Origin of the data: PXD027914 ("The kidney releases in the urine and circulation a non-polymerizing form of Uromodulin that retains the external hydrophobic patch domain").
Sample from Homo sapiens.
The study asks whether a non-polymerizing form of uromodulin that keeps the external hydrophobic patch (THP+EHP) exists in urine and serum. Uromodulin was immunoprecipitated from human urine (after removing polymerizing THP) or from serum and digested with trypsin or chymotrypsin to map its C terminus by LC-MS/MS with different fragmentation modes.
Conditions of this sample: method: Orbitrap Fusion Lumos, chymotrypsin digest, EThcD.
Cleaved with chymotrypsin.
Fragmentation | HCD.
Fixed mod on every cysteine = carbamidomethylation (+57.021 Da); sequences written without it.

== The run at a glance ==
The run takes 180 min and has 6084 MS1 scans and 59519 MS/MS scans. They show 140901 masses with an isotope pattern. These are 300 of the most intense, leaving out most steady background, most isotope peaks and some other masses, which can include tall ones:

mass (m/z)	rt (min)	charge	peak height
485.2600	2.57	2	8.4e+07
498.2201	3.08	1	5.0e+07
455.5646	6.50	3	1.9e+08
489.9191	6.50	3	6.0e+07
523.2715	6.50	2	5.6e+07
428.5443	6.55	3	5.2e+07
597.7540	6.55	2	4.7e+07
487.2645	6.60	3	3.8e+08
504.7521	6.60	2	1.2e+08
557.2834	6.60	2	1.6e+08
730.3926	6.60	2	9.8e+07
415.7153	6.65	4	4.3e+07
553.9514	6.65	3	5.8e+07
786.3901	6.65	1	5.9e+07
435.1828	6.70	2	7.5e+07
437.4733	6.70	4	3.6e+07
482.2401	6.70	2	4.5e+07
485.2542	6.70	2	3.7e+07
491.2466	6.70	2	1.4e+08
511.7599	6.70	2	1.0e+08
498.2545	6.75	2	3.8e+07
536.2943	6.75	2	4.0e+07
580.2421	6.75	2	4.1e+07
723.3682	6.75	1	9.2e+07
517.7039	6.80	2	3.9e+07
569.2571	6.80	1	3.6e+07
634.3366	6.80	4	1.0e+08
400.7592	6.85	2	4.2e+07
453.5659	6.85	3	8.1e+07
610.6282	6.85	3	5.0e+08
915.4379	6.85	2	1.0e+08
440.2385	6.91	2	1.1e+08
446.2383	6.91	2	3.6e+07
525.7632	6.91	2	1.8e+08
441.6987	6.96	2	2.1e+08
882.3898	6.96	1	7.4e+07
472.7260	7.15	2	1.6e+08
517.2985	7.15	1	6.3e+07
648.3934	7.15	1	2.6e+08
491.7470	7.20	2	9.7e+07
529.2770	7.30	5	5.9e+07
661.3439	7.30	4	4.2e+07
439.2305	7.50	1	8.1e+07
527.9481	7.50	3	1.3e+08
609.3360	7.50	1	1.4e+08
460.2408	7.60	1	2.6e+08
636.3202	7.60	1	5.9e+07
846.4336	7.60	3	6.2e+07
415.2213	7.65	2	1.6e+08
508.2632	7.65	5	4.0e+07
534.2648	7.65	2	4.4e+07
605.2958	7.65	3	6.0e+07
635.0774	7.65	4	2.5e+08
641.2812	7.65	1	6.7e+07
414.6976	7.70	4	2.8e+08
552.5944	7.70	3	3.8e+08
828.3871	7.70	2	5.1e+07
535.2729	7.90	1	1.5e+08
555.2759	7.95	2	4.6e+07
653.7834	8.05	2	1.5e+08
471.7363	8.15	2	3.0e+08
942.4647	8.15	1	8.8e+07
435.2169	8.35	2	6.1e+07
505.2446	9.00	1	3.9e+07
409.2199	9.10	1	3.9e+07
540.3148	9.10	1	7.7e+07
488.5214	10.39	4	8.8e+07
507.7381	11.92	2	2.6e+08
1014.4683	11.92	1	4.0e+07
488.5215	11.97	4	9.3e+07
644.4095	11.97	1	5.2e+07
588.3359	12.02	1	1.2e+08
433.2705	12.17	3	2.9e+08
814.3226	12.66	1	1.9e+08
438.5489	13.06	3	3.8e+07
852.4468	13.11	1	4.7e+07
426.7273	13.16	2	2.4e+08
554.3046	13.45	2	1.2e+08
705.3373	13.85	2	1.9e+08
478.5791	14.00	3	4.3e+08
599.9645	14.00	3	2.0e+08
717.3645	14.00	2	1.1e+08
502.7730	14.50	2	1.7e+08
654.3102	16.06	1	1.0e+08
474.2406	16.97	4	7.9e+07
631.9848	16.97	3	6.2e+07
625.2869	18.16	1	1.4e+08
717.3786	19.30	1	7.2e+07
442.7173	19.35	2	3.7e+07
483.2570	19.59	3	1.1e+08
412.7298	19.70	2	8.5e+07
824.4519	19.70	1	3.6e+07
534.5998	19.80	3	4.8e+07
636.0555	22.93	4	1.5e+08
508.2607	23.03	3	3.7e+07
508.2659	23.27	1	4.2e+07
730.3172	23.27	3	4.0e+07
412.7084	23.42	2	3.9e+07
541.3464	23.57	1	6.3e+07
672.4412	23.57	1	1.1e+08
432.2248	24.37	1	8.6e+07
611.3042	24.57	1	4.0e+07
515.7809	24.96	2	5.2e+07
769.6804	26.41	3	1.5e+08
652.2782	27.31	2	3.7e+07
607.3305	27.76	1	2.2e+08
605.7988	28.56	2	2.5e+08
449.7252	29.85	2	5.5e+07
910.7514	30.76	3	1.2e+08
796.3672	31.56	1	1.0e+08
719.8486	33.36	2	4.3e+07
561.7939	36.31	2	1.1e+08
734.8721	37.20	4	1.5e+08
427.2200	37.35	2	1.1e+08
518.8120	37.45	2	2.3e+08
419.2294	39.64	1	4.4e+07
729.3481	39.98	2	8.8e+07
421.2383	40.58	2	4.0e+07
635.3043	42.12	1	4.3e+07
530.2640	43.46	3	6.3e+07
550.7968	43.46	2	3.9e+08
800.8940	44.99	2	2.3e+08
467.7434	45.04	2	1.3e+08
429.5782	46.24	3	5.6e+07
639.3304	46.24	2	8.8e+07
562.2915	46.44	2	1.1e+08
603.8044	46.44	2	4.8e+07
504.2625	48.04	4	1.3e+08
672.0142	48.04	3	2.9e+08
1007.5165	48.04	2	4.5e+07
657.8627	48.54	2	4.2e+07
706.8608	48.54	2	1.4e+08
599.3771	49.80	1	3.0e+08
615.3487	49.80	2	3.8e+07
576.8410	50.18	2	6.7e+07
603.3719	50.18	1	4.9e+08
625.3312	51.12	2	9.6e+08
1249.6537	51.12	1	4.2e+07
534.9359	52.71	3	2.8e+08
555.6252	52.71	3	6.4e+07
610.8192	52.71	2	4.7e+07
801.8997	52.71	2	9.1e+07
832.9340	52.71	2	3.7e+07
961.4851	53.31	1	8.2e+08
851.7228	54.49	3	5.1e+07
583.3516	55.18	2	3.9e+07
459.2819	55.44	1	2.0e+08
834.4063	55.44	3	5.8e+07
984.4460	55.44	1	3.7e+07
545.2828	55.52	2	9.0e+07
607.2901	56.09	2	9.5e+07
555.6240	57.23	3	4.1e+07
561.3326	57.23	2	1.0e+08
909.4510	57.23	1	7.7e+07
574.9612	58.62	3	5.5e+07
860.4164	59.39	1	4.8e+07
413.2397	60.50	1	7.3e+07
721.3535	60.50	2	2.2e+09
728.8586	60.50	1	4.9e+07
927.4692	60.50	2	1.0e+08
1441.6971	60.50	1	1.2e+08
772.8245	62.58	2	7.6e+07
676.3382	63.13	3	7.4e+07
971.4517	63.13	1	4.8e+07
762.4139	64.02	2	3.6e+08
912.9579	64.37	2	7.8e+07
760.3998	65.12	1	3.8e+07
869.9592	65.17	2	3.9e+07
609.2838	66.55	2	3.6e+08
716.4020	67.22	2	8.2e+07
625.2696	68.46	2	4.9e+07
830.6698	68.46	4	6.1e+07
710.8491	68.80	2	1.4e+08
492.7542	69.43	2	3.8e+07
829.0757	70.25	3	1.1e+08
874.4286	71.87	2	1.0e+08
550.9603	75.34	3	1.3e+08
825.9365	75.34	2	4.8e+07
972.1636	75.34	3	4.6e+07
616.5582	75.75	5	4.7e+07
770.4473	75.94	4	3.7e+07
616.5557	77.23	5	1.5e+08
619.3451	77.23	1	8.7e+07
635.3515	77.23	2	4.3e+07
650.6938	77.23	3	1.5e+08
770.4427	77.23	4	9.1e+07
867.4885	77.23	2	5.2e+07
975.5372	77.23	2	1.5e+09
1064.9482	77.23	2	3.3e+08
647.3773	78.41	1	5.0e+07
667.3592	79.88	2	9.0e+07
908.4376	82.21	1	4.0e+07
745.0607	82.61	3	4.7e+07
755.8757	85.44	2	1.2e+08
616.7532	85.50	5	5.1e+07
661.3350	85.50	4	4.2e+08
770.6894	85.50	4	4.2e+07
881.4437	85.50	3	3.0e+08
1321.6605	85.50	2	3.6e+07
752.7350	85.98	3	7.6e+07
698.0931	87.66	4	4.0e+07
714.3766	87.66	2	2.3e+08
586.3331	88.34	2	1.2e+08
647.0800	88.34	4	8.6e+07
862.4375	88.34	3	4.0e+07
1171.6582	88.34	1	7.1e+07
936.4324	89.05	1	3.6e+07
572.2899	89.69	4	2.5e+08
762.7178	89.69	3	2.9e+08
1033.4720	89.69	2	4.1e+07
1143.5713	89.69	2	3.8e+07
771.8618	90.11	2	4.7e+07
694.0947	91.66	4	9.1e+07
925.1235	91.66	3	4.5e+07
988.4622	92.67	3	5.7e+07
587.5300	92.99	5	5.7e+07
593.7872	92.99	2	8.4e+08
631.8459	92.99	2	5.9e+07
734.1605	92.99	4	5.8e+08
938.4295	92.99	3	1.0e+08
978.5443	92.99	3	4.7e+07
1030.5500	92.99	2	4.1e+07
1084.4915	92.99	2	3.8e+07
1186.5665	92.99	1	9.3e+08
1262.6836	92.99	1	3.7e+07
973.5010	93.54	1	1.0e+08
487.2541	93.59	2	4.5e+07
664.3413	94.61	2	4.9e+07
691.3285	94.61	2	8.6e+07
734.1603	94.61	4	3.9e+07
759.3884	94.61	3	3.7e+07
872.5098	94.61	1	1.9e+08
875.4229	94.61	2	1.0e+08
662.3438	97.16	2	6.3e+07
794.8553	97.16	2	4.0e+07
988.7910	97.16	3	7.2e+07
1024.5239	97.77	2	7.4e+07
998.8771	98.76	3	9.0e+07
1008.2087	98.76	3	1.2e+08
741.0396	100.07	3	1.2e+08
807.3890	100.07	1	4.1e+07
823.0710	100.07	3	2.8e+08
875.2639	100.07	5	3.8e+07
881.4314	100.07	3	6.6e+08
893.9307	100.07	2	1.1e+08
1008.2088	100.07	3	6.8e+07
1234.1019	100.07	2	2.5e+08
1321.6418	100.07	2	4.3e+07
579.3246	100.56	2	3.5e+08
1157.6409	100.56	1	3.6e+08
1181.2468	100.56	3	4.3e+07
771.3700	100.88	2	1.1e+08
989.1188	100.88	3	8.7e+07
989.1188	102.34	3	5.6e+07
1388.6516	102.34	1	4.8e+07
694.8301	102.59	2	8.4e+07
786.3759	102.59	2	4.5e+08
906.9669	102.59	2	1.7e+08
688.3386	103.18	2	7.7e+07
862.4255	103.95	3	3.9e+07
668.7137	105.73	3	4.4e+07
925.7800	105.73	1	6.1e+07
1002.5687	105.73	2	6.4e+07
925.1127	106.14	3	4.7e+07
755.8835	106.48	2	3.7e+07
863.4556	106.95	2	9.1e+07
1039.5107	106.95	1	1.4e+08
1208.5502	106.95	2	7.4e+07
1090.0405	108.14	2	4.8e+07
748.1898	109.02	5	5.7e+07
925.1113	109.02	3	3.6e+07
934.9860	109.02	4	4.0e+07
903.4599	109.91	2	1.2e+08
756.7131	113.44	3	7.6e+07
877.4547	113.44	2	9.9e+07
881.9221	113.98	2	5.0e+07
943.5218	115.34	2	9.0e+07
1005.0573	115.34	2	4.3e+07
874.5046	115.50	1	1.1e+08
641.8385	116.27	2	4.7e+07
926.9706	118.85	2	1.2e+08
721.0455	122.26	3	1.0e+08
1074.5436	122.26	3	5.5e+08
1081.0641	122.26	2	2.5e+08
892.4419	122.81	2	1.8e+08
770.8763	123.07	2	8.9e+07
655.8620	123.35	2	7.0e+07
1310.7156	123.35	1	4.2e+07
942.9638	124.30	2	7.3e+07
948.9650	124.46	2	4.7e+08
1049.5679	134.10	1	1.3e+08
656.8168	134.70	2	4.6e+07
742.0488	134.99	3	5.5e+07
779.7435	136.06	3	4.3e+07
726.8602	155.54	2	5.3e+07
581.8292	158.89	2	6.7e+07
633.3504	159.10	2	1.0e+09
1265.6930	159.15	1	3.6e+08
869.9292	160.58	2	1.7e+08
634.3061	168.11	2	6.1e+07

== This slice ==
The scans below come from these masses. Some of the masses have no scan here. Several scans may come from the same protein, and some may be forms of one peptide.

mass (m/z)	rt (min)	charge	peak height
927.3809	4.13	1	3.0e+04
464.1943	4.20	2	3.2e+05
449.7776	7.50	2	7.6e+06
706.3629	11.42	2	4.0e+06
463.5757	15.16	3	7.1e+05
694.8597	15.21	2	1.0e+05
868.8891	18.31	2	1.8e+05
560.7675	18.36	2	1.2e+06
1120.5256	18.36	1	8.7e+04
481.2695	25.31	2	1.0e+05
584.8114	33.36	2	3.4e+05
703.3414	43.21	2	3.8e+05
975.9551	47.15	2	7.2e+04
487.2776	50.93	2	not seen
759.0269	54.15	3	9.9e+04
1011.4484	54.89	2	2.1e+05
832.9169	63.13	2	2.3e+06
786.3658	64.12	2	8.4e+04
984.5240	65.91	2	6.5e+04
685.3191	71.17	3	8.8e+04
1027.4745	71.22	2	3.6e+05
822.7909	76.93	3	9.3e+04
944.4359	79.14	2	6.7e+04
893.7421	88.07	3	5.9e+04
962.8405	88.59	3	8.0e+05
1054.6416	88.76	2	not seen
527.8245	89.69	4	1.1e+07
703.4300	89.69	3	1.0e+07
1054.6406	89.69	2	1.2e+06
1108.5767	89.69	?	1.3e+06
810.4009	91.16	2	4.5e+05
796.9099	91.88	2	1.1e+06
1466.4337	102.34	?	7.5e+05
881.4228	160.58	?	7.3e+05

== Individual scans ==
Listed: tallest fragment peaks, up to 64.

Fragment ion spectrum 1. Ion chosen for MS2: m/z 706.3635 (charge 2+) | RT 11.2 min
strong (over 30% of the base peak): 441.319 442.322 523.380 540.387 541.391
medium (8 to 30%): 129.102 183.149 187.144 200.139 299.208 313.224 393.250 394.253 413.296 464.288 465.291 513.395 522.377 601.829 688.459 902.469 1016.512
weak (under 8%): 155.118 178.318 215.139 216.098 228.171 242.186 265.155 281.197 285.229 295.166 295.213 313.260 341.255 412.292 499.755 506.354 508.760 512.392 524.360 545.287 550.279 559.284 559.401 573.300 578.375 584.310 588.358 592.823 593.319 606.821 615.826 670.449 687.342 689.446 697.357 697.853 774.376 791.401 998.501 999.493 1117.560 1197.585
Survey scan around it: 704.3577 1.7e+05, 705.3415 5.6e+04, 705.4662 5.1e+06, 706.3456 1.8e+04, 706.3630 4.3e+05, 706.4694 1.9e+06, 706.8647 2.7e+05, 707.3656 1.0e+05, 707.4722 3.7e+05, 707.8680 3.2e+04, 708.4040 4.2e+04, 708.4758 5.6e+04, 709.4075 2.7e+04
Likeliest peptide: TISRNDSKNTLY
Conf.: 0.50
Alternative assignments: TISRDNSKNTLY, probability 0.35
Another sequence also explains some of the peaks.
Peak assignments, taking the likeliest candidate:
  187.144 a2
  215.139 b2
  295.166 y2
  499.755 b9-18^2+
  508.760 b9^2+
  550.279 b10-18^2+
  559.284 b10^2+
  606.821 b11-18^2+
  615.826 b11^2+
  687.342 b6
  697.357 prec-18^2+
  697.853 prec-17^2+
  774.376 b7
  902.469 b8
  998.501 b9-18
  999.493 b9-17
  1016.512 b9
  1117.560 b10
  1197.585 y10

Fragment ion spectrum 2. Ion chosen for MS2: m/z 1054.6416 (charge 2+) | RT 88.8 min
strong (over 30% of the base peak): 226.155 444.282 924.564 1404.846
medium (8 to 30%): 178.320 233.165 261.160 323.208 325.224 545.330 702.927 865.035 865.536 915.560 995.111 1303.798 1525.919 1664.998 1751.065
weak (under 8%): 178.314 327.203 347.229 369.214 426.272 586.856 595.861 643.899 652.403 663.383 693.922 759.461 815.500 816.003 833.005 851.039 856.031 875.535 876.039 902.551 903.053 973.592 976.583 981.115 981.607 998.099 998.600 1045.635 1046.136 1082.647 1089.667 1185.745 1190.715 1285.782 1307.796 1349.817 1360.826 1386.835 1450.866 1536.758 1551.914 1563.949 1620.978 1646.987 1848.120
Likeliest peptide: IFPPKPKDVLTITLTPKVT
Conf.: 0.99
Peak assignments:
  226.155 internal-PK
  233.165 a2
  261.160 b2
  323.208 internal-PPK
  325.224 internal-PKV
  327.203 internal-TPK
  347.229 y3
  426.272 y4-18
  444.282 y4
  545.330 y5
  663.383 b6-17
  759.461 y7
  833.005 b15^2+
  876.039 y16^2+
  915.560 y17-18^2+
  924.564 y17^2+
  973.592 y9
  995.111 b18^2+
  998.099 y18^2+
  998.600 y18^2+ isotope
  1045.635 prec-18^2+
  1046.136 prec-17^2+
  1185.745 y11
  1349.817 b12
  1450.866 b13
  1525.919 y14
  1563.949 b14
  1646.987 b15-18
  1664.998 b15
  1751.065 y16
  1848.120 y17

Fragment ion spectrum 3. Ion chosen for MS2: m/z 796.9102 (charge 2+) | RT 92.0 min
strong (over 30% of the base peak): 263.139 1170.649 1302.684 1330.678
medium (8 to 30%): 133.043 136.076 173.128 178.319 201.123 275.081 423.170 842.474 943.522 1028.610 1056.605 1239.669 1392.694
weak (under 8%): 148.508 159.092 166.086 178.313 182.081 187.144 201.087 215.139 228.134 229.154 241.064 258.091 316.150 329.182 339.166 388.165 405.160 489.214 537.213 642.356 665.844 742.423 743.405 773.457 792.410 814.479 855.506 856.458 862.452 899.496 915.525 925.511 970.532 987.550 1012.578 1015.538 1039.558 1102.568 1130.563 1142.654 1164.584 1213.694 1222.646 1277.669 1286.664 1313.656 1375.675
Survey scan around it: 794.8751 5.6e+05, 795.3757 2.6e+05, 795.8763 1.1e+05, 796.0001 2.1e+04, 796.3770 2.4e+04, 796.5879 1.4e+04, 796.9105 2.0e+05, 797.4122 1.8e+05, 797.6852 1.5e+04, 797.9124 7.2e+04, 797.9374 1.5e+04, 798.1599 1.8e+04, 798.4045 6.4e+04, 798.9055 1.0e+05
Likeliest peptide: TVDLGRTVTINCPF
Conf.: 0.99
Source protein: Polymeric immunoglobulin receptor (PIGR, P01833)
Peak assignments:
  133.043 Imm-C(cam)
  166.086 y1
  173.128 a2
  187.144 internal-TI-28
  201.123 b2
  215.139 internal-TI
  228.134 internal-IN
  258.091 internal-CP
  263.139 y2
  275.081 internal-NC
  316.150 b3
  329.182 internal-TIN
  388.165 internal-INC
  405.160 y3-18
  423.170 y3
  489.214 internal-TINC
  537.213 y4
  642.356 b6
  665.844 b12^2+
  743.405 b7
  814.479 a8
  842.474 b8
  915.525 a9
  925.511 b9-18
  943.522 b9
  1028.610 a10
  1056.605 b10
  1142.654 a11
  1164.584 y10
  1170.649 b11
  1277.669 y11
  1302.684 a12
  1313.656 b12-17
  1330.678 b12
  1375.675 y12-17
  1392.694 y12

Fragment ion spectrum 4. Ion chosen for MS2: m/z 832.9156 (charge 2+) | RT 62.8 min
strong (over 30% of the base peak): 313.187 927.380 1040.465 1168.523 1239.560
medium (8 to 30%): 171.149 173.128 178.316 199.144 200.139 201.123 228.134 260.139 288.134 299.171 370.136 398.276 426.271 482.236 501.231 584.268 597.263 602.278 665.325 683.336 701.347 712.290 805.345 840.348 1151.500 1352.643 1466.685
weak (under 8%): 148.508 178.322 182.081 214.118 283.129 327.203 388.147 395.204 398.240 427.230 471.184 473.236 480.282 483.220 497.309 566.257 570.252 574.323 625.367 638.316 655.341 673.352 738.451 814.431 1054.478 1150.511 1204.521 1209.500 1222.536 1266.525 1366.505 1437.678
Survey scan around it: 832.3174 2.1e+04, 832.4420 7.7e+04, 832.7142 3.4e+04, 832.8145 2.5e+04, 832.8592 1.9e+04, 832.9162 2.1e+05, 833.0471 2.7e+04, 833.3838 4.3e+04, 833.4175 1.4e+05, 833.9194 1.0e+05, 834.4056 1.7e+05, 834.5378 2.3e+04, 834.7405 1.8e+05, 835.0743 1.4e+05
Likeliest peptide: VVNIAQLSQDDSGRY
Conf.: 0.99
Source protein: Polymeric immunoglobulin receptor (PIGR, P01833)
Peak assignments:
  171.149 a2
  173.128 internal-LS-28
  182.081 y1
  199.144 b2
  200.139 internal-NI-28
  201.123 internal-LS
  214.118 internal-VN
  228.134 internal-NI
  299.171 internal-NIA
  313.187 b3
  327.203 internal-VNI
  395.204 y3
  398.240 internal-VNIA
  398.276 a4
  426.271 b4
  427.230 internal-NIAQ
  480.282 b5-17
  482.236 y4
  497.309 b5
  597.263 y5
  625.367 b6
  712.290 y6
  738.451 b7
  840.348 y7
  927.380 y8
  1040.465 y9
  1150.511 y10-18
  1151.500 y10-17
  1168.523 y10
  1222.536 y11-17
  1239.560 y11
  1352.643 y12
  1466.685 y13

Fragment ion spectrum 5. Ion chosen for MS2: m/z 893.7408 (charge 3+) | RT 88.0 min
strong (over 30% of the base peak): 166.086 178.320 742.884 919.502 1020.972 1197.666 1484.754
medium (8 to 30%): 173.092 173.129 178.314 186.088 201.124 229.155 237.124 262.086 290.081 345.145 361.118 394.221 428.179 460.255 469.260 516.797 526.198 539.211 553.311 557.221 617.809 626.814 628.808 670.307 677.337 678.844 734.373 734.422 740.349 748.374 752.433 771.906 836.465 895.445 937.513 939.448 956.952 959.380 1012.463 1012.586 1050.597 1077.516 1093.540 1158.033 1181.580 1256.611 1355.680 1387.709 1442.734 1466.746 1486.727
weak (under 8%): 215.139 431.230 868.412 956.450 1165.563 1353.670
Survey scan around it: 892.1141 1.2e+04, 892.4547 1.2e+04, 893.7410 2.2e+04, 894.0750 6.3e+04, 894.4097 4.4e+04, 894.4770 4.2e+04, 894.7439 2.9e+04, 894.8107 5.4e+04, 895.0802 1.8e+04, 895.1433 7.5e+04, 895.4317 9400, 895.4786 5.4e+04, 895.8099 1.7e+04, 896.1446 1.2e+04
Likeliest peptide: KHQPQEFPTYVEPTNDEICEAF
Conf.: 0.99
Source protein: Vitamin D-binding protein (GC, Q3MHN5, Bos taurus), a common contaminant
Peak assignments:
  166.086 y1
  237.124 y2
  361.118 internal-CEA
  394.221 b3
  428.179 internal-PTND
  526.198 y4
  557.221 internal-PTNDE
  628.808 b10^2+
  670.307 internal-PTNDEI
  748.374 b6
  895.445 b7
  956.450 b16^2+
  956.952 b16^2+ isotope
  1012.463 b17-17^2+
  1020.972 b17^2+
  1077.516 b18^2+
  1093.540 b9
  1256.611 b10
  1355.680 b11
Another precursor seems to contribute: GQPKAAPSVTLFPPSSEELQANKATL (3+, m/z 894.48): b2 186.088, b6 553.311, b9 836.465, b10 937.513, b11 1050.597, b12 1197.666, y13 1387.709

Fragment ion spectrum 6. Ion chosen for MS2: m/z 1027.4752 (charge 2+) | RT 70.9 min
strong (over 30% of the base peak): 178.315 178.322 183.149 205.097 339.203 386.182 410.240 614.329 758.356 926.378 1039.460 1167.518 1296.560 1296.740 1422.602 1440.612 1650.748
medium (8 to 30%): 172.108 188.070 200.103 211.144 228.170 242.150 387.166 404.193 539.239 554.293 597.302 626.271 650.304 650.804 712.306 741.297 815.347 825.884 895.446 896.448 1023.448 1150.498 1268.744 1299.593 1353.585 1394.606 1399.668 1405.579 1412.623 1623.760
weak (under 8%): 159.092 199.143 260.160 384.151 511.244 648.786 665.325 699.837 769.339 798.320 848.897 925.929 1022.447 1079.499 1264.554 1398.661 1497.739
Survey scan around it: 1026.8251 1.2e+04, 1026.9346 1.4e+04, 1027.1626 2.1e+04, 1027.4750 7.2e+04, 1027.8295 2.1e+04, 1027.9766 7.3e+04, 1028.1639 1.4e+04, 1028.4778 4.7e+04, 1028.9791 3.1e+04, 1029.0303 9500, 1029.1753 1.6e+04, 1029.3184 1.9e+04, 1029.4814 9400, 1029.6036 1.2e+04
Likeliest peptide: LCGAHSDGQLQEGSPIQAW
Conf.: 0.99
Source protein: Polymeric immunoglobulin receptor (PIGR, P01833)
Peak assignments:
  159.092 Imm-W
  172.108 internal-QA-28
  183.149 internal-PI-28
  200.103 internal-QA
  205.097 y1
  211.144 internal-PI
  242.150 internal-QL
  339.203 internal-PIQ
  386.182 y3-18
  387.166 y3-17
  404.193 y3
  410.240 internal-PIQA
  511.244 a5
  539.239 b5
  597.302 y5-17
  614.329 y5
  626.271 b6
  648.786 b12^2+
  741.297 b7
  769.339 b15^2+
  798.320 b8
  825.884 b16^2+
  926.378 b9
  1039.460 b10
  1150.498 b11-17
  1167.518 b11
  1296.560 b12
  1353.585 b13
  1412.623 a14
  1422.602 b14-18
  1440.612 b14
  1650.748 b16

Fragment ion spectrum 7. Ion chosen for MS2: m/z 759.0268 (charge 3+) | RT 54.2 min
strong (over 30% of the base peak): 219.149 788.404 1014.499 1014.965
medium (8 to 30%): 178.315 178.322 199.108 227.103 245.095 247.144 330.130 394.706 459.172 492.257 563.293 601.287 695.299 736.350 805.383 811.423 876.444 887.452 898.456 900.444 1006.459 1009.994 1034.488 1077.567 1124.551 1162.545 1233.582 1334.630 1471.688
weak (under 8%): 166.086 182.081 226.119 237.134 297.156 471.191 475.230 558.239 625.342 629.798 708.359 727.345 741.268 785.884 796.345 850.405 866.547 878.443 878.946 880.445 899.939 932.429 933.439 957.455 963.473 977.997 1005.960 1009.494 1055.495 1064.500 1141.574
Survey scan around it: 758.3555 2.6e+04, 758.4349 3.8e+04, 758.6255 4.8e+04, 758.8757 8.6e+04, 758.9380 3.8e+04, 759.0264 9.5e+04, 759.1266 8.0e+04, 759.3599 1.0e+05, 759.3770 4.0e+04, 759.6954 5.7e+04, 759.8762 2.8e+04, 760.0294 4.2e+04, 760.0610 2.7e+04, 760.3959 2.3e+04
Likeliest peptide: FVDDVEVHTAQTQPREEQF
Conf.: 0.99
Peak assignments:
  166.086 y1
  219.149 a2
  247.144 b2
  330.130 internal-VDD
  459.172 internal-DDVE
  736.350 y12^2+
  785.884 y13^2+
  805.383 y6
  850.405 y14^2+
  899.939 y15^2+
  900.444 y15^2+ isotope
  933.439 y7
  957.455 y16^2+
  1005.960 y17-18^2+
  1006.459 y17-17^2+
  1014.965 y17^2+
  1034.488 y8
  1055.495 b18^2+
  1064.500 y18^2+
  1162.545 y9
  1233.582 y10
  1334.630 y11
  1471.688 y12
Another precursor seems to contribute: MQRGQPLSPEKYVTSAPM(+15.99)PEPQAPGRY (4+, m/z 758.63): y1 182.081, y4 492.257, y5 563.293, b5 601.287, y7 788.404, b7 811.423, b8 898.456, y9 1014.499, b10 1124.551

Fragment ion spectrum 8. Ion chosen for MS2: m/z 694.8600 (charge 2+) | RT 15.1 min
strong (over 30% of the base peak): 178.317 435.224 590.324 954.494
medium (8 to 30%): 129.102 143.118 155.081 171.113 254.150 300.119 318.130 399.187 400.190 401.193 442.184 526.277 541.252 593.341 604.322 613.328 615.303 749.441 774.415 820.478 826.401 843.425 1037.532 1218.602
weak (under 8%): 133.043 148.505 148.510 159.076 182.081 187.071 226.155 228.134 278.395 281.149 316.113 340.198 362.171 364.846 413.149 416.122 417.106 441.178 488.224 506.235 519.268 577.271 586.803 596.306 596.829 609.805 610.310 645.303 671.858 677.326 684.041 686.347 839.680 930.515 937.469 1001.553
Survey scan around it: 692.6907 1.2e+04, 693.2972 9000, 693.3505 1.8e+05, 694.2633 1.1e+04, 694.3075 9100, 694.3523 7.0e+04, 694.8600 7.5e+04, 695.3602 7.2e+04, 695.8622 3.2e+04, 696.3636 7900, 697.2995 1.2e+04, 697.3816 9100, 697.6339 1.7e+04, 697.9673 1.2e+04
Likeliest peptide: GLGCARPNKPGVY
Conf.: 0.99
Source protein: Plasminogen (PLG, P00747) (or a close relative)
Peak assignments:
  133.043 Imm-C(cam)
  143.118 a2
  155.081 internal-PG
  171.113 b2
  182.081 y1
  226.155 internal-KP
  228.134 b3
  254.150 internal-PGV
  281.149 y2
  340.198 internal-PNK
  435.224 y4
  526.277 b10^2+
  593.341 internal-PNKPGV
  604.322 b12^2+
  609.805 y11^2+
  610.310 y11^2+ isotope
  615.303 b6
  686.347 prec-17^2+
  774.415 y7
  826.401 b8
  930.515 y8
  937.469 b9-17
  954.494 b9
  1001.553 y9
  1218.602 y11

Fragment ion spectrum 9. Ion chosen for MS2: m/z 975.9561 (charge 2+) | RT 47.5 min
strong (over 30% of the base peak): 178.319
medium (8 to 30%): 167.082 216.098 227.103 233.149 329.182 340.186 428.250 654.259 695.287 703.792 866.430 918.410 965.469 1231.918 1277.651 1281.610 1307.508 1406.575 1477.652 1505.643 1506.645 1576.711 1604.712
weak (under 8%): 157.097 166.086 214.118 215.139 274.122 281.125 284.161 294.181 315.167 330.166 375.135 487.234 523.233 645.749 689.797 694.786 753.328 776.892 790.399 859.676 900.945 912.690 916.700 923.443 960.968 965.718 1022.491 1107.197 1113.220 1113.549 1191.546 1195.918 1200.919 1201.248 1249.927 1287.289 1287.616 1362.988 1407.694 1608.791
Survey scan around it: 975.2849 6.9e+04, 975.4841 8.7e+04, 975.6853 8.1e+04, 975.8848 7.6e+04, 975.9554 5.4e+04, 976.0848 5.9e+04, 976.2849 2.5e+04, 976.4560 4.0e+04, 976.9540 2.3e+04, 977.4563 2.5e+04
Likeliest peptide: LCRQSSGENCDVVVNTL
Conf.: 0.90
Source protein: Polymeric immunoglobulin receptor (PIGR, P01833)
Peak assignments:
  215.139 y2-18
  233.149 y2
  274.122 b2
  315.167 internal-VNT
  329.182 y3-18
  330.166 y3-17
  375.135 internal-CDV
  428.250 y4-18
  645.749 b11-17^2+
  654.259 b11^2+
  694.786 b12-18^2+
  695.287 b12-18^2+ isotope
  703.792 b12^2+
  753.328 b13^2+
  918.410 b8
  1307.508 b11
  1406.575 b12
  1477.652 a13
  1505.643 b13
  1506.645 b13 isotope
  1576.711 a14
  1604.712 b14

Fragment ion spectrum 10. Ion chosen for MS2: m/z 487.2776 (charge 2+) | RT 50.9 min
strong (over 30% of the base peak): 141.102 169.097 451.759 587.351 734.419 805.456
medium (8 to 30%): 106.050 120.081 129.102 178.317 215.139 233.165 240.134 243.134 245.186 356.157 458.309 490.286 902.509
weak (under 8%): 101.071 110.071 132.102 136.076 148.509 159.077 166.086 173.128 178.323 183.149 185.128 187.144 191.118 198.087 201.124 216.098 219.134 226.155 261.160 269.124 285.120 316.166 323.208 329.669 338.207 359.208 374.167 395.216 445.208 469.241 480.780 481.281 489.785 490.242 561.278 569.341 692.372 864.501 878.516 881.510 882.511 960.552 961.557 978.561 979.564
Likeliest peptide: APAFEGRIL
Conf.: 0.99
Source protein: Polymeric immunoglobulin receptor (PIGR, P01833)
Peak assignments:
  120.081 Imm-F
  132.102 y1
  141.102 a2
  169.097 b2
  240.134 b3
  245.186 y2
  316.166 internal-PAF
  445.208 internal-PAFE
  451.759 y8^2+
  458.309 y4
  490.242 internal-FEGR
  569.341 y5-18
  587.351 y5
  734.419 y6
  805.456 y7
  902.509 y8

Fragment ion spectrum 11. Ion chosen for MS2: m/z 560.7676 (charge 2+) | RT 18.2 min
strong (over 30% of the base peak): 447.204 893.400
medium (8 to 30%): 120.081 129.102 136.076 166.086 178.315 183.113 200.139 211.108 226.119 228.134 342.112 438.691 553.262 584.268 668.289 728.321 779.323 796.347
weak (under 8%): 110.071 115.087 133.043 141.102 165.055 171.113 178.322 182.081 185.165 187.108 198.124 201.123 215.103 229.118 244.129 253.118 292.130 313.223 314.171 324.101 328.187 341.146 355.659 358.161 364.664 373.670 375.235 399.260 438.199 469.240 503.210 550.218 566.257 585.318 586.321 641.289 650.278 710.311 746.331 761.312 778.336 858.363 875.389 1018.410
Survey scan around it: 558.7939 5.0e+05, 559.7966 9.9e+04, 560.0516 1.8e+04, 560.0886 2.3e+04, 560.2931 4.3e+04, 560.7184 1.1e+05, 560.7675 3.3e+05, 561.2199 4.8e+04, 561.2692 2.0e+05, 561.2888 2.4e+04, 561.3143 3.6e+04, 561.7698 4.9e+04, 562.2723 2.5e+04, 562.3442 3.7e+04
Likeliest peptide: LNPQDKDGSF
Conf.: 0.99
Source protein: Polymeric immunoglobulin receptor (PIGR, P01833)
Peak assignments:
  120.081 Imm-F
  166.086 y1
  198.124 internal-PQ-28
  200.139 a2
  211.108 b2-17
  226.119 internal-PQ
  228.134 b2
  244.129 internal-DK
  253.118 y2
  292.130 y3-18
  341.146 internal-PQD
  438.199 y8-18^2+
  438.691 y8-17^2+
  447.204 y8^2+
  469.240 internal-PQDK
  553.262 y5
  584.268 internal-PQDKD
  641.289 internal-PQDKDG
  650.278 y6-18
  668.289 y6
  778.336 y7-18
  779.323 y7-17
  796.347 y7
  875.389 y8-18
  893.400 y8

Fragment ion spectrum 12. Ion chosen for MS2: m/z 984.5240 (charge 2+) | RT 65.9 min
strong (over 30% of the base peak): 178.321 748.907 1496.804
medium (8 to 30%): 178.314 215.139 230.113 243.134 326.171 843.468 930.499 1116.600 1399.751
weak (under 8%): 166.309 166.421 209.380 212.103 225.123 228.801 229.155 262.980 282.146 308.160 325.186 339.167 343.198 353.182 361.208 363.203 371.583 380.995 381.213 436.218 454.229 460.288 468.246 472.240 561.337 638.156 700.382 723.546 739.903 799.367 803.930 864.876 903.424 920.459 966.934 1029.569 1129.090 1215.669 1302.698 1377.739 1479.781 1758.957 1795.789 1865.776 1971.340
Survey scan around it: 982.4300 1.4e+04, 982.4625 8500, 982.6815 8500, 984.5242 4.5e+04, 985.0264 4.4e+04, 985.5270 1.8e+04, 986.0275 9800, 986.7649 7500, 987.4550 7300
Likeliest peptide: ELTQPPSVSVSPGQTARIT
Conf.: 0.99
Source protein: Immunoglobulin lambda variable 3-25 (IGLV3-25, P01717) (or a close relative)
Peak assignments:
  212.103 internal-TQ-18
  215.139 a2
  225.123 b2-18
  230.113 internal-TQ
  243.134 b2
  282.146 internal-PPS
  325.186 internal-LTQ-18
  326.171 b3-18
  343.198 internal-LTQ
  381.213 internal-PPSV
  454.229 b4-18
  460.288 y4
  468.246 internal-PPSVS
  472.240 b4
  561.337 y5
  700.382 y14^2+
  739.903 y15-18^2+
  748.907 y15^2+
  803.930 y16-18^2+
  843.468 y8
  930.499 y9
  1029.569 y10
  1116.600 y11
  1215.669 y12
  1302.698 y13
  1399.751 y14
  1479.781 y15-17
  1496.804 y15

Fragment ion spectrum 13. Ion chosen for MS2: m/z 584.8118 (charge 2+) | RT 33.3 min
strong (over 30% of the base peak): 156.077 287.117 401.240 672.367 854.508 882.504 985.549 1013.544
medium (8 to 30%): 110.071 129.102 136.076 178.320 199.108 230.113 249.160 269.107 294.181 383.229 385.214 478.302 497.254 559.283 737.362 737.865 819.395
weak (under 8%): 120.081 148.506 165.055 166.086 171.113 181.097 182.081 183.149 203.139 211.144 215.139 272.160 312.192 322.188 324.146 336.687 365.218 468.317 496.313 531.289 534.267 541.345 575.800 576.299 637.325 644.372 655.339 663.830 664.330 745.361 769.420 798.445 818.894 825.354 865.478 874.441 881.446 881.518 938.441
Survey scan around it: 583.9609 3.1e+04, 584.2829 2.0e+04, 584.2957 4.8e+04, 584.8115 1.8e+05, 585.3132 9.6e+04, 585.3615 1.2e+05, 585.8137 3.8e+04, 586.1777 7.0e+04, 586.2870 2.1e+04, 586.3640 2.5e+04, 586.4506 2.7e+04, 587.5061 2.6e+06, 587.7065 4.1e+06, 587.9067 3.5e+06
Likeliest peptide: RSVSELPIMH
Conf.: 0.99
Peak assignments:
  110.071 Imm-H
  156.077 y1
  183.149 internal-LP-28
  211.144 internal-LP
  269.107 y2-18
  287.117 y2
  336.687 b6^2+
  385.214 b7^2+
  497.254 y4
  531.289 a5
  559.283 b5
  575.800 prec-18^2+
  576.299 prec-17^2+
  644.372 a6
  655.339 b6-17
  672.367 b6
  769.420 b7
  854.508 a8
  865.478 b8-17
  882.504 b8
  985.549 a9
  1013.544 b9

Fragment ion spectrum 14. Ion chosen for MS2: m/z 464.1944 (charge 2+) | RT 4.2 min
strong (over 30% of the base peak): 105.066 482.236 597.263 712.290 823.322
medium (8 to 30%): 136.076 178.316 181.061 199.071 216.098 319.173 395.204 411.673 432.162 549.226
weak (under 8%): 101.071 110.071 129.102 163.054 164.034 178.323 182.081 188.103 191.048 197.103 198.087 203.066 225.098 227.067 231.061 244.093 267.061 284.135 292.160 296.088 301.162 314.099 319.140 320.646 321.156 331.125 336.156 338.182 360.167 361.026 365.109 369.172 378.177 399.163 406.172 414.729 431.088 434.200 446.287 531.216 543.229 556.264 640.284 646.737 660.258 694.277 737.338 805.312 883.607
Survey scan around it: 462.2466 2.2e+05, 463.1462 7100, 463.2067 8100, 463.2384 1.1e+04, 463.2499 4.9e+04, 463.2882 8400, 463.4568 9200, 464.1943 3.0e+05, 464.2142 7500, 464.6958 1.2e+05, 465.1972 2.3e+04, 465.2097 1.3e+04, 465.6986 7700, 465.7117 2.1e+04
Relative to scan 4, this peptide measures about 737.44 Da lighter. The peaks in common include scan 4's y1, y3, y4, y5 and y6.
Likeliest peptide: SQDDSGRY
Conf.: 0.99
Source protein: Polymeric immunoglobulin receptor (PIGR, P01833)
Peak assignments:
  101.071 Imm-Q
  136.076 Imm-Y
  182.081 y1
  188.103 a2
  198.087 b2-18
  199.071 b2-17
  203.066 internal-DS
  216.098 b2
  231.061 internal-DD
  244.093 internal-QD
  301.162 internal-SGR
  314.099 b3-17
  321.156 y2-17
  331.125 b3
  338.182 y2
  378.177 y3-17
  395.204 y3
  411.673 y7-18^2+
  482.236 y4
  597.263 y5
  694.277 y6-18
  712.290 y6
  823.322 y7-17

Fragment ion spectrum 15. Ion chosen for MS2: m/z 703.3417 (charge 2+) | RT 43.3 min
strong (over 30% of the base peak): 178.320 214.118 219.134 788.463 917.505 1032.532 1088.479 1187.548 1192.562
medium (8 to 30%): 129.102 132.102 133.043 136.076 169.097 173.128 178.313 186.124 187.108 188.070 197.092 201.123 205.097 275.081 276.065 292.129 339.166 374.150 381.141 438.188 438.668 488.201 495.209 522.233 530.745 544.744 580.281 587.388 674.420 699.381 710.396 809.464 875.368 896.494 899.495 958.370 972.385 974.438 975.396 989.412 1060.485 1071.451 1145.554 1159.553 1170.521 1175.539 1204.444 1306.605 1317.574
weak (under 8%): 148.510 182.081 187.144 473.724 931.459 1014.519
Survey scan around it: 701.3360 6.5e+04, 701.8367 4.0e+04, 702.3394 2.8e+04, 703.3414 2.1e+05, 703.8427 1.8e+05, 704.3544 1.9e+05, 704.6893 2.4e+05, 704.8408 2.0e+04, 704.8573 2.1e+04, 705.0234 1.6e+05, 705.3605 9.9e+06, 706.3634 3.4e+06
Likeliest peptide: VNCDENSRLVSL
Conf.: 0.99
Source protein: Polymeric immunoglobulin receptor (PIGR, P01833)
Peak assignments:
  132.102 y1
  133.043 Imm-C(cam)
  169.097 internal-VS-18
  186.124 a2
  187.108 internal-VS
  197.092 b2-17
  201.123 y2-18
  214.118 b2
  219.134 y2
  275.081 internal-NC
  276.065 internal-CD
  374.150 b3
  488.201 b8^2+
  544.744 b9^2+
  587.388 y5
  674.420 y6
  788.463 y7
  899.495 y8-18
  917.505 y8
  958.370 b8-17
  975.396 b8
  1014.519 y9-18
  1032.532 y9
  1060.485 a9
  1071.451 b9-17
  1088.479 b9
  1159.553 a10
  1170.521 b10-17
  1175.539 y10-17
  1187.548 b10
  1192.562 y10
  1306.605 y11

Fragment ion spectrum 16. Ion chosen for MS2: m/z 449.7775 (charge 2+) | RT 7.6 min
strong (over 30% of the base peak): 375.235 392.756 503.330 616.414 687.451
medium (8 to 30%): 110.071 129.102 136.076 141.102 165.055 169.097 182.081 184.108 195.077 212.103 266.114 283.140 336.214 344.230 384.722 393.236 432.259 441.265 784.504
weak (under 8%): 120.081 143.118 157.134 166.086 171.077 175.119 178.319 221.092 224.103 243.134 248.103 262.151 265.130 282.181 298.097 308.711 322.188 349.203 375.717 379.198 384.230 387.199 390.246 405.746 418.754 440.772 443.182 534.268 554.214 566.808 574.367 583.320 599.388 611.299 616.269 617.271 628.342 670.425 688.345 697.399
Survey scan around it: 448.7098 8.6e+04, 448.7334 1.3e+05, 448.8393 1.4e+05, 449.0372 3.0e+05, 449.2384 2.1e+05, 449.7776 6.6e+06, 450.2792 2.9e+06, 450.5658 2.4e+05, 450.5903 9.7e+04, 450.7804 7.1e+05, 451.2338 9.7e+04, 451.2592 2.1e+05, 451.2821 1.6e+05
Likeliest peptide: NPIAKIRS
Conf.: 0.90
Peak assignments:
  184.108 a2
  195.077 b2-17
  212.103 b2
  262.151 y2
  282.181 internal-PIA
  344.230 y6^2+
  375.235 y3
  379.198 b4-17
  392.756 y7^2+
  440.772 prec-18^2+
  441.265 prec-17^2+
  503.330 y4
  574.367 y5
  670.425 y6-17
  687.451 y6
  784.504 y7

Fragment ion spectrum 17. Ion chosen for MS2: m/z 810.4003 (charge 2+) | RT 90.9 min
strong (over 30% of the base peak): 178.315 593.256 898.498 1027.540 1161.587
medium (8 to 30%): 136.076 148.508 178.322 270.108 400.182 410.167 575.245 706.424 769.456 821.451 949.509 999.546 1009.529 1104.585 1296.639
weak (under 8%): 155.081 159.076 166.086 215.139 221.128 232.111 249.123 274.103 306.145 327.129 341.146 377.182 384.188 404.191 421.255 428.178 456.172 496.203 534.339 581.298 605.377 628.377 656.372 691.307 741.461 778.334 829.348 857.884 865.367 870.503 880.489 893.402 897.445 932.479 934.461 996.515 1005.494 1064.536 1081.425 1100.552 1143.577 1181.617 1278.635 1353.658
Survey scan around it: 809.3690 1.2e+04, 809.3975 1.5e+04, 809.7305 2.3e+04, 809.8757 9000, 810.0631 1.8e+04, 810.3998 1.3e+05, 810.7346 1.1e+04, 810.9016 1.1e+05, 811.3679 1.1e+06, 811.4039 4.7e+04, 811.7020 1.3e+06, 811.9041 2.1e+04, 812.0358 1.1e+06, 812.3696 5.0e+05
Likeliest peptide: EGRLSLLEEPGN(+0.98)GTF
Conf.: 0.99
Source protein: Polymeric immunoglobulin receptor (PIGR, P01833)
Peak assignments:
  155.081 internal-PG
  159.076 a2
  166.086 y1
  249.123 y2-18
  270.108 internal-PGN(+0.98)
  274.103 internal-N(+0.98)GT
  306.145 y3-18
  327.129 internal-PGN(+0.98)G
  428.178 internal-PGN(+0.98)GT
  496.203 y5
  575.245 y6-18
  593.256 y6
  628.377 a6
  656.372 b6
  741.461 a7
  769.456 b7
  870.503 a8
  880.489 b8-18
  898.498 b8
  999.546 a9
  1009.529 b9-18
  1027.540 b9
  1181.617 b11
  1278.635 b12-18
  1296.639 b12
  1353.658 b13

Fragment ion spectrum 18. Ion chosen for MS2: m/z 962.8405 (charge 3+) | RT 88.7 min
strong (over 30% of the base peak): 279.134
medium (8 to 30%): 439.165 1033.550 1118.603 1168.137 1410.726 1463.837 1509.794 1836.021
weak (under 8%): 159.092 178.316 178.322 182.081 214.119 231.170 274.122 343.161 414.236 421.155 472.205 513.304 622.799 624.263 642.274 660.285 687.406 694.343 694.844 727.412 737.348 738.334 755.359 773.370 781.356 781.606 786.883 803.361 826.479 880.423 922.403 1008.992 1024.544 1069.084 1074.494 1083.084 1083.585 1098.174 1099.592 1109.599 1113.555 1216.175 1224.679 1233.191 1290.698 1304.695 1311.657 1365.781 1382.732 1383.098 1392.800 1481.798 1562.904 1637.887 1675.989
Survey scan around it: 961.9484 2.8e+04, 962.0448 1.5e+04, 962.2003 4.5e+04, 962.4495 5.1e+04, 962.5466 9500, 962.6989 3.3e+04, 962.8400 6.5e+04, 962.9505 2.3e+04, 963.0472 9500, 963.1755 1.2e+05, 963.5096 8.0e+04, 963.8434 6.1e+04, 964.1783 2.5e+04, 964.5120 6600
Likeliest peptide: VNEESTIPRSPTVVKGVAGGSVAVLCPY
Conf.: 0.99
Source protein: Polymeric immunoglobulin receptor (PIGR, P01833)
Peak assignments:
  182.081 y1
  214.119 b2
  274.122 internal-LC
  279.134 y2
  343.161 b3
  421.155 y3-18
  439.165 y3
  472.205 b4
  642.274 b6-18
  660.285 b6
  755.359 b7-18
  773.370 b7
  1024.544 b21-18^2+
  1033.550 b21^2+
  1083.084 b22^2+
  1083.585 b22^2+ isotope
  1109.599 b23-18^2+
  1113.555 b10
  1118.603 b23^2+
  1168.137 b24^2+
  1216.175 b25-17^2+
  1224.679 b25^2+
  1304.695 b26^2+
  1311.657 b12
  1382.732 a13
  1410.726 b13
  1481.798 a14
  1509.794 b14
  1637.887 b15

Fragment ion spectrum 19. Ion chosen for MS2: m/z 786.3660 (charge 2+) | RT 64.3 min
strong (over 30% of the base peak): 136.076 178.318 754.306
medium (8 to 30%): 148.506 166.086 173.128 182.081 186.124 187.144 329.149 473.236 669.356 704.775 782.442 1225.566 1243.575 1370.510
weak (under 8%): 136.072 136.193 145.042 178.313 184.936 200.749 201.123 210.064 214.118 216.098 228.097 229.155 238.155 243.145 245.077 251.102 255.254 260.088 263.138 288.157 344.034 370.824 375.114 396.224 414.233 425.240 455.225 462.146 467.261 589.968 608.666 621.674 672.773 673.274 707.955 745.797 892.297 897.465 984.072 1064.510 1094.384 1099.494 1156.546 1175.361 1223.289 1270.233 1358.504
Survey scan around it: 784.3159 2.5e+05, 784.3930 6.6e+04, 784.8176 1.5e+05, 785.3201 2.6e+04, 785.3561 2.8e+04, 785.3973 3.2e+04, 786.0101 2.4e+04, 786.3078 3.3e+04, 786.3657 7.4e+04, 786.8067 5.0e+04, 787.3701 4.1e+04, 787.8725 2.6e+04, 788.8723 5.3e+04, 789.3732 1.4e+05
Likeliest peptide: KNTEPVLDSDGSYF
Conf.: 0.99
Peak assignments:
  136.076 Imm-Y
  166.086 y1
  243.145 b2
  260.088 internal-SDG
  329.149 y2
  375.114 internal-DSDG
  425.240 internal-PVLD
  455.225 b4-18
  473.236 b4
  669.356 b6
  782.442 b7
  897.465 b8
  1099.494 y10
  1156.546 b11
  1225.566 b12-18
  1243.575 b12

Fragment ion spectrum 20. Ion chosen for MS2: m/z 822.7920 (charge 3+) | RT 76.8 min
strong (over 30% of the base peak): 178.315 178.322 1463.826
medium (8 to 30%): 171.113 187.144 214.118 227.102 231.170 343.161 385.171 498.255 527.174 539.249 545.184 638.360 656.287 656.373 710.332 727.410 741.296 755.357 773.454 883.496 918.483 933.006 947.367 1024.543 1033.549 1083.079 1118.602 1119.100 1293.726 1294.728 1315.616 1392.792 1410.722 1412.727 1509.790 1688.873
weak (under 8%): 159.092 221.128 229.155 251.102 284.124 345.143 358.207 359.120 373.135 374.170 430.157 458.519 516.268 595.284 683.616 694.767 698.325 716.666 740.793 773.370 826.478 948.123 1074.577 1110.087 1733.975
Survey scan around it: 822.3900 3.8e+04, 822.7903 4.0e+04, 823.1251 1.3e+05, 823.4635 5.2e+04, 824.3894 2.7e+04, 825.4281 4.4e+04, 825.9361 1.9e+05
Against scan 18, the neutral mass is about 420.15 Da lighter. Recurring here: scan 18's b2, b3, b7, b13, b14, b21^2+, b22^2+ and b23^2+.
Likeliest peptide: VNEESTIPRSPTVVKGVAGGSVAVL
Conf.: 0.90
Source protein: Polymeric immunoglobulin receptor (PIGR, P01833)
Peak assignments:
  214.118 b2
  231.170 y2
  343.161 b3
  373.135 internal-NEE
  638.360 internal-PRSPTV
  755.357 b7-18
  773.370 b7
  933.006 b18^2+
  1024.543 b21-18^2+
  1033.549 b21^2+
  1074.577 b22-17^2+
  1083.079 b22^2+
  1110.087 b23-17^2+
  1118.602 b23^2+
  1119.100 b23^2+ isotope
  1410.722 b13
  1509.790 b14

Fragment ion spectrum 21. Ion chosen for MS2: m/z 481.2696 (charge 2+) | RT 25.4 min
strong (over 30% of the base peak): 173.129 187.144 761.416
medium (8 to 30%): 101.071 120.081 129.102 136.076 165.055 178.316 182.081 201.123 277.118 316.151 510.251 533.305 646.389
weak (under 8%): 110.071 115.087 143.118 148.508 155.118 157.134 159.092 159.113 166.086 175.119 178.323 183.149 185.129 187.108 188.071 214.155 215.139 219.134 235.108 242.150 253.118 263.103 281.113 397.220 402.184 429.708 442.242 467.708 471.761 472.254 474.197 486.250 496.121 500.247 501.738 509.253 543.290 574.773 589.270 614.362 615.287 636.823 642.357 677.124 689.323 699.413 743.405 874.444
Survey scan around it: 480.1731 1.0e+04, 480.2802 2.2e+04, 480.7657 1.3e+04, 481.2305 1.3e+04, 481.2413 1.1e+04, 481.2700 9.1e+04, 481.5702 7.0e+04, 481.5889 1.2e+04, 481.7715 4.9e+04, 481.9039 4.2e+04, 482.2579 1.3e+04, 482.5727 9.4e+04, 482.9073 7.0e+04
Compared with scan 3, the neutral mass is about 631.28 Da lighter. The peaks in common include that scan's b2, b3, b6 and b7. Shifted by that mass: scan 3's y10 to 533.305 (y5 here), y11 to 646.389 (y6 here), y12 to 761.416 (y7 here).
Likeliest peptide: TVDLGRTVT
Conf.: 0.99
Source protein: Polymeric immunoglobulin receptor (PIGR, P01833)
Peak assignments:
  173.129 a2
  201.123 b2
  219.134 y2
  316.151 b3
  442.242 internal-DLGR
  533.305 y5
  614.362 a6
  642.357 b6
  646.389 y6
  743.405 b7
  761.416 y7

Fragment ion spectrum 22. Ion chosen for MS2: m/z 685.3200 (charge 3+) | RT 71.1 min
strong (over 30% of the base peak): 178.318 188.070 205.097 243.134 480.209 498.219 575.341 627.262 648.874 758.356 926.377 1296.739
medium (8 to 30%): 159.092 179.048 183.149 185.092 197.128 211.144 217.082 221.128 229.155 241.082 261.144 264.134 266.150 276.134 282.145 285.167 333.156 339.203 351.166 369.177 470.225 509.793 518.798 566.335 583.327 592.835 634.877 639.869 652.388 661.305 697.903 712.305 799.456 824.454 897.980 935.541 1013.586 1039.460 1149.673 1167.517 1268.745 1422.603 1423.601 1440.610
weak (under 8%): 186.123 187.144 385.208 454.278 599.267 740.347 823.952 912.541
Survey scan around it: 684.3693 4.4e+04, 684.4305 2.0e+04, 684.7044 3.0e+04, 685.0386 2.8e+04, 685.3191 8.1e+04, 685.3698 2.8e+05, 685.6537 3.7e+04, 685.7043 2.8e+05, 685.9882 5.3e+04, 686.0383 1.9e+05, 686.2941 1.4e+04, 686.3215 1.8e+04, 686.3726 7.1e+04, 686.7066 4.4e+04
The same neutral mass as scan 6, in a different charge state and at about the same time. Shared peaks include that scan's b9, b10, b11, b14 and y1.
Likeliest peptide: LCGAHSDGQLQEGSPIQAW
Conf.: 0.90
Source protein: Polymeric immunoglobulin receptor (PIGR, P01833)
Peak assignments:
  159.092 Imm-W
  205.097 y1
  276.134 y2
  926.377 b9
  1039.460 b10
  1167.517 b11
  1422.603 b14-18
  1423.601 b14-17
  1440.610 b14

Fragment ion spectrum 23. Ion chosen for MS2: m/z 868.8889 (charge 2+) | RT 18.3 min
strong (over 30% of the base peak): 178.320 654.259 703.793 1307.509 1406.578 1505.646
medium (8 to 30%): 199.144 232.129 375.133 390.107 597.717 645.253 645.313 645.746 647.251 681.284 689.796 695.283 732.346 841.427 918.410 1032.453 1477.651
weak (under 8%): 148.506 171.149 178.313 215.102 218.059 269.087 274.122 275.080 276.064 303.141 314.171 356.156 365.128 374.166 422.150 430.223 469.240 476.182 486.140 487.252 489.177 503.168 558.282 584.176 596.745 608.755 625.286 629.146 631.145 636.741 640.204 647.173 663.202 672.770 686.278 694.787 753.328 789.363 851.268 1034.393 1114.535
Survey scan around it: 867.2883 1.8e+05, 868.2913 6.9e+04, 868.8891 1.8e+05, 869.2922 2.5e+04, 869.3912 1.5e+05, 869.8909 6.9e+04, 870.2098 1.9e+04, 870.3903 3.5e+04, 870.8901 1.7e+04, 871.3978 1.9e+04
Relative to scan 9, this peptide measures about 214.13 Da lighter. The peaks in common include scan 9's b2, b8, b11, b11^2+, b12, b12^2+, b13 and b13^2+.
Likeliest peptide: LCRQSSGENCDVVVN
Conf.: 0.99
Source protein: Polymeric immunoglobulin receptor (PIGR, P01833)
Peak assignments:
  171.149 internal-VV-28
  199.144 internal-VV
  215.102 y2-17
  232.129 y2
  274.122 b2
  275.080 internal-NC
  276.064 internal-CD
  314.171 y3-17
  375.133 internal-CDV
  390.107 internal-NCD
  430.223 b3
  489.177 internal-NCDV
  558.282 b4
  596.745 b10^2+
  645.253 b11-18^2+
  645.313 b5
  645.746 b11-17^2+
  654.259 b11^2+
  694.787 b12-18^2+
  695.283 b12-17^2+
  703.793 b12^2+
  732.346 b6
  753.328 b13^2+
  789.363 b7
  918.410 b8
  1032.453 b9
  1307.509 b11
  1406.578 b12
  1477.651 a13
  1505.646 b13

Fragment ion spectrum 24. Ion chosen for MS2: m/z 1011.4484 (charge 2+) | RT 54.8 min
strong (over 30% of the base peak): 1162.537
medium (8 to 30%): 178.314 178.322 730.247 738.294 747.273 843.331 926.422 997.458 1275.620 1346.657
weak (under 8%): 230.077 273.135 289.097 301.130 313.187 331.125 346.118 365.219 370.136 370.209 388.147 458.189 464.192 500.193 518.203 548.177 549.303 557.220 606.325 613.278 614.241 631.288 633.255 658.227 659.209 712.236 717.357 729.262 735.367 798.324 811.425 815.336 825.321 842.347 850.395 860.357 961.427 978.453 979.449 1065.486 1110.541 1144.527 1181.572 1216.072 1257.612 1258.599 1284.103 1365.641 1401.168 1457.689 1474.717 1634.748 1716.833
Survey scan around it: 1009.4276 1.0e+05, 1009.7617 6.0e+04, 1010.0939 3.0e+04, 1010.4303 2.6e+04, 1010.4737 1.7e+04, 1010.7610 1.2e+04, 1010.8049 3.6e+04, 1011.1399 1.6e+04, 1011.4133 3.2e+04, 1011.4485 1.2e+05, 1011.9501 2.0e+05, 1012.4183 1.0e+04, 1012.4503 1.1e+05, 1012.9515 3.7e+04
Likeliest peptide: NN(+0.98)TGCQALPSQDEGPSKAF
Conf.: 0.70
Alternative assignments: N(+0.98)NTGCQALPSQDEGPSKAF, probability 0.30
Positional isomers that this scan does not fully resolve.
Source protein: Polymeric immunoglobulin receptor (PIGR, P01833)
Peak assignments, taking the likeliest candidate:
  230.077 b2
  289.097 internal-CQ
  313.187 internal-QAL
  331.125 b3
  346.118 internal-GCQ
  365.219 y3
  370.136 b4-18
  370.209 internal-GPSK
  388.147 b4
  548.177 b5
  549.303 y5
  557.220 internal-PSQDE
  606.325 y6
  614.241 internal-PSQDEG
  658.227 b6-18
  659.209 b6-17
  717.357 y7-18
  729.262 b7-18
  730.247 b7-17
  735.367 y7
  747.273 b7
  842.347 b8-18
  843.331 b8-17
  850.395 y8
  860.357 b8
  961.427 y9-17
  978.453 y9
  1065.486 y10
  1144.527 y11-18
  1162.537 y11
  1257.612 y12-18
  1258.599 y12-17
  1275.620 y12
  1346.657 y13
  1457.689 y14-17
  1474.717 y14
  1634.748 y15

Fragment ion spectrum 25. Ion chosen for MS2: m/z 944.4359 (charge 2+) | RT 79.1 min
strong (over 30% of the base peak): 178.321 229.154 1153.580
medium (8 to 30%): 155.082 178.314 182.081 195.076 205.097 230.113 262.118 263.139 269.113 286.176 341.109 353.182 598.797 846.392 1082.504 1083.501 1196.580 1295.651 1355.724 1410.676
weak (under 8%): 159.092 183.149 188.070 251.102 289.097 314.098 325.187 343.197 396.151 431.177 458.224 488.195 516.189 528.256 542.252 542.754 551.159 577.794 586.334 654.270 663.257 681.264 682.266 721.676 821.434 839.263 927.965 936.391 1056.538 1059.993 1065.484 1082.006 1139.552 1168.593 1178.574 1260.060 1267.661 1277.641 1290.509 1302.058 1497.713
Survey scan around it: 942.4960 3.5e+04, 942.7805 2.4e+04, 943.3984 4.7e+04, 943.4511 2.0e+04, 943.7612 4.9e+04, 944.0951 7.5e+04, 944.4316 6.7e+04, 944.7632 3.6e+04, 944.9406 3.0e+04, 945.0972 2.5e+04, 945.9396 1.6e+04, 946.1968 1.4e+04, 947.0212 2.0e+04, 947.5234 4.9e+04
Likeliest peptide: EGAQNGRCPLLVDSEGW
Conf.: 0.90
Source protein: Polymeric immunoglobulin receptor (PIGR, P01833)
Peak assignments:
  159.092 Imm-W
  205.097 y1
  230.113 a3
  262.118 y2
  431.177 internal-VDSE
  542.252 b10^2+
  542.754 b10^2+ isotope
  598.797 b11^2+
  1065.484 b10-18
  1083.501 b10
  1168.593 a11
  1178.574 b11-18
  1196.580 b11
  1267.661 a12
  1277.641 b12-18
  1295.651 b12
  1410.676 b13
  1497.713 b14

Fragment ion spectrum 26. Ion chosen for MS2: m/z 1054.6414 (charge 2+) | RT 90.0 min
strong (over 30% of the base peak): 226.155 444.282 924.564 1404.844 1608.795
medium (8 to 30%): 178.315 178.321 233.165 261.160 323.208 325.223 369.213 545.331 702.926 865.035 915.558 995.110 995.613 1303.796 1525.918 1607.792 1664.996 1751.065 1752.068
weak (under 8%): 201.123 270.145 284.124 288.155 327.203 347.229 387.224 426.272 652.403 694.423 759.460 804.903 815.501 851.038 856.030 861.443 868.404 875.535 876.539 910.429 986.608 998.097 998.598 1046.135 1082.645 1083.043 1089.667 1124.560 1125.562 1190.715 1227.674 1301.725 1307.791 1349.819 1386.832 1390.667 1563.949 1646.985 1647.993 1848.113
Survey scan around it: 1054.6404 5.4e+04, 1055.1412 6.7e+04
Same precursor as scan 2. Shared peaks include scan 2's y4, y5, y7, y14, y16, y17, y17^2+ and y18^2+.
Likeliest peptide: IFPPKPKDVLTITLTPKVT
Conf.: 0.99
Peak assignments:
  201.123 y2-18
  226.155 internal-PK
  233.165 a2
  261.160 b2
  323.208 internal-PPK
  325.223 internal-PKV
  327.203 internal-TPK
  347.229 y3
  426.272 y4-18
  444.282 y4
  545.331 y5
  759.460 y7
  915.558 y17-18^2+
  924.564 y17^2+
  995.110 b18^2+
  995.613 b18^2+ isotope
  998.097 y18^2+
  998.598 y18^2+ isotope
  1046.135 prec-17^2+
  1349.819 b12
  1525.918 y14
  1563.949 b14
  1646.985 b15-18
  1647.993 b15-18 isotope
  1664.996 b15
  1751.065 y16
  1752.068 y16 isotope
  1848.113 y17

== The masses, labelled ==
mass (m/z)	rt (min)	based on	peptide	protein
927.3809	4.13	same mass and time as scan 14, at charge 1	SQDDSGRY	PIGR
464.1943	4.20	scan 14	SQDDSGRY	PIGR
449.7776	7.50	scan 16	NPIAKIRS	-
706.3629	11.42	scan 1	TISRNDSKNTLY (uncertain)	-
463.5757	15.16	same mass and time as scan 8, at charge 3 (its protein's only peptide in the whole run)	GLGCARPNKPGVY	PLG (or a close relative) (rests on one peptide)
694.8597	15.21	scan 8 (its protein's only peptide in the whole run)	GLGCARPNKPGVY	PLG (or a close relative) (rests on one peptide)
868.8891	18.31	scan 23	LCRQSSGENCDVVVN	PIGR
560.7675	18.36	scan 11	LNPQDKDGSF	PIGR
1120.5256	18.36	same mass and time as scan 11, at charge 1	LNPQDKDGSF	PIGR
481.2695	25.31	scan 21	TVDLGRTVT	PIGR
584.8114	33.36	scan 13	RSVSELPIMH	-
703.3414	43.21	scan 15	VNCDENSRLVSL	PIGR
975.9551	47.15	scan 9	LCRQSSGENCDVVVNTL	PIGR
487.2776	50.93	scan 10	APAFEGRIL	PIGR
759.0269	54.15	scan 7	FVDDVEVHTAQTQPREEQF	-
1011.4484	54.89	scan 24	NN(+0.98)TGCQALPSQDEGPSKAF (site uncertain)	PIGR
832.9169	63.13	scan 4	VVNIAQLSQDDSGRY	PIGR
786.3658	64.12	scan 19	KNTEPVLDSDGSYF	-
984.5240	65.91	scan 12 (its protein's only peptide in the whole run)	ELTQPPSVSVSPGQTARIT	IGLV3-25 (or a close relative) (rests on one peptide)
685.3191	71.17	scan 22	LCGAHSDGQLQEGSPIQAW	PIGR
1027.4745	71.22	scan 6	LCGAHSDGQLQEGSPIQAW	PIGR
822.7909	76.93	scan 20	VNEESTIPRSPTVVKGVAGGSVAVL	PIGR
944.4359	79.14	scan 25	EGAQNGRCPLLVDSEGW	PIGR
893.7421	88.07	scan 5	KHQPQEFPTYVEPTNDEICEAF	GC of Bos taurus, a contaminant
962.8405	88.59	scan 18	VNEESTIPRSPTVVKGVAGGSVAVLCPY	PIGR
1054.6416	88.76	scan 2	IFPPKPKDVLTITLTPKVT	-
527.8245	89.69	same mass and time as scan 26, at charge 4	IFPPKPKDVLTITLTPKVT	-
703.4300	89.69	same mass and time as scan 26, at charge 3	IFPPKPKDVLTITLTPKVT	-
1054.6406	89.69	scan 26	IFPPKPKDVLTITLTPKVT	-
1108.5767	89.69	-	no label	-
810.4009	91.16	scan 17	EGRLSLLEEPGN(+0.98)GTF	PIGR
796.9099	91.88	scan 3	TVDLGRTVTINCPF	PIGR
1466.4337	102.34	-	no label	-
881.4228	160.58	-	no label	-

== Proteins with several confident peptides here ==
- Scans 3, 4, 6, 9, 10, 11, 14, 15, 17, 18, 20, 21, 22, 23, 24 and 25: 15 peptides of Polymeric immunoglobulin receptor (PIGR, P01833). These scans cover residues 94-108, 141-154, 270-286, 290-308, 324-342, 346-373, 388-404, 410-424 and 499-529 of its 764 residues.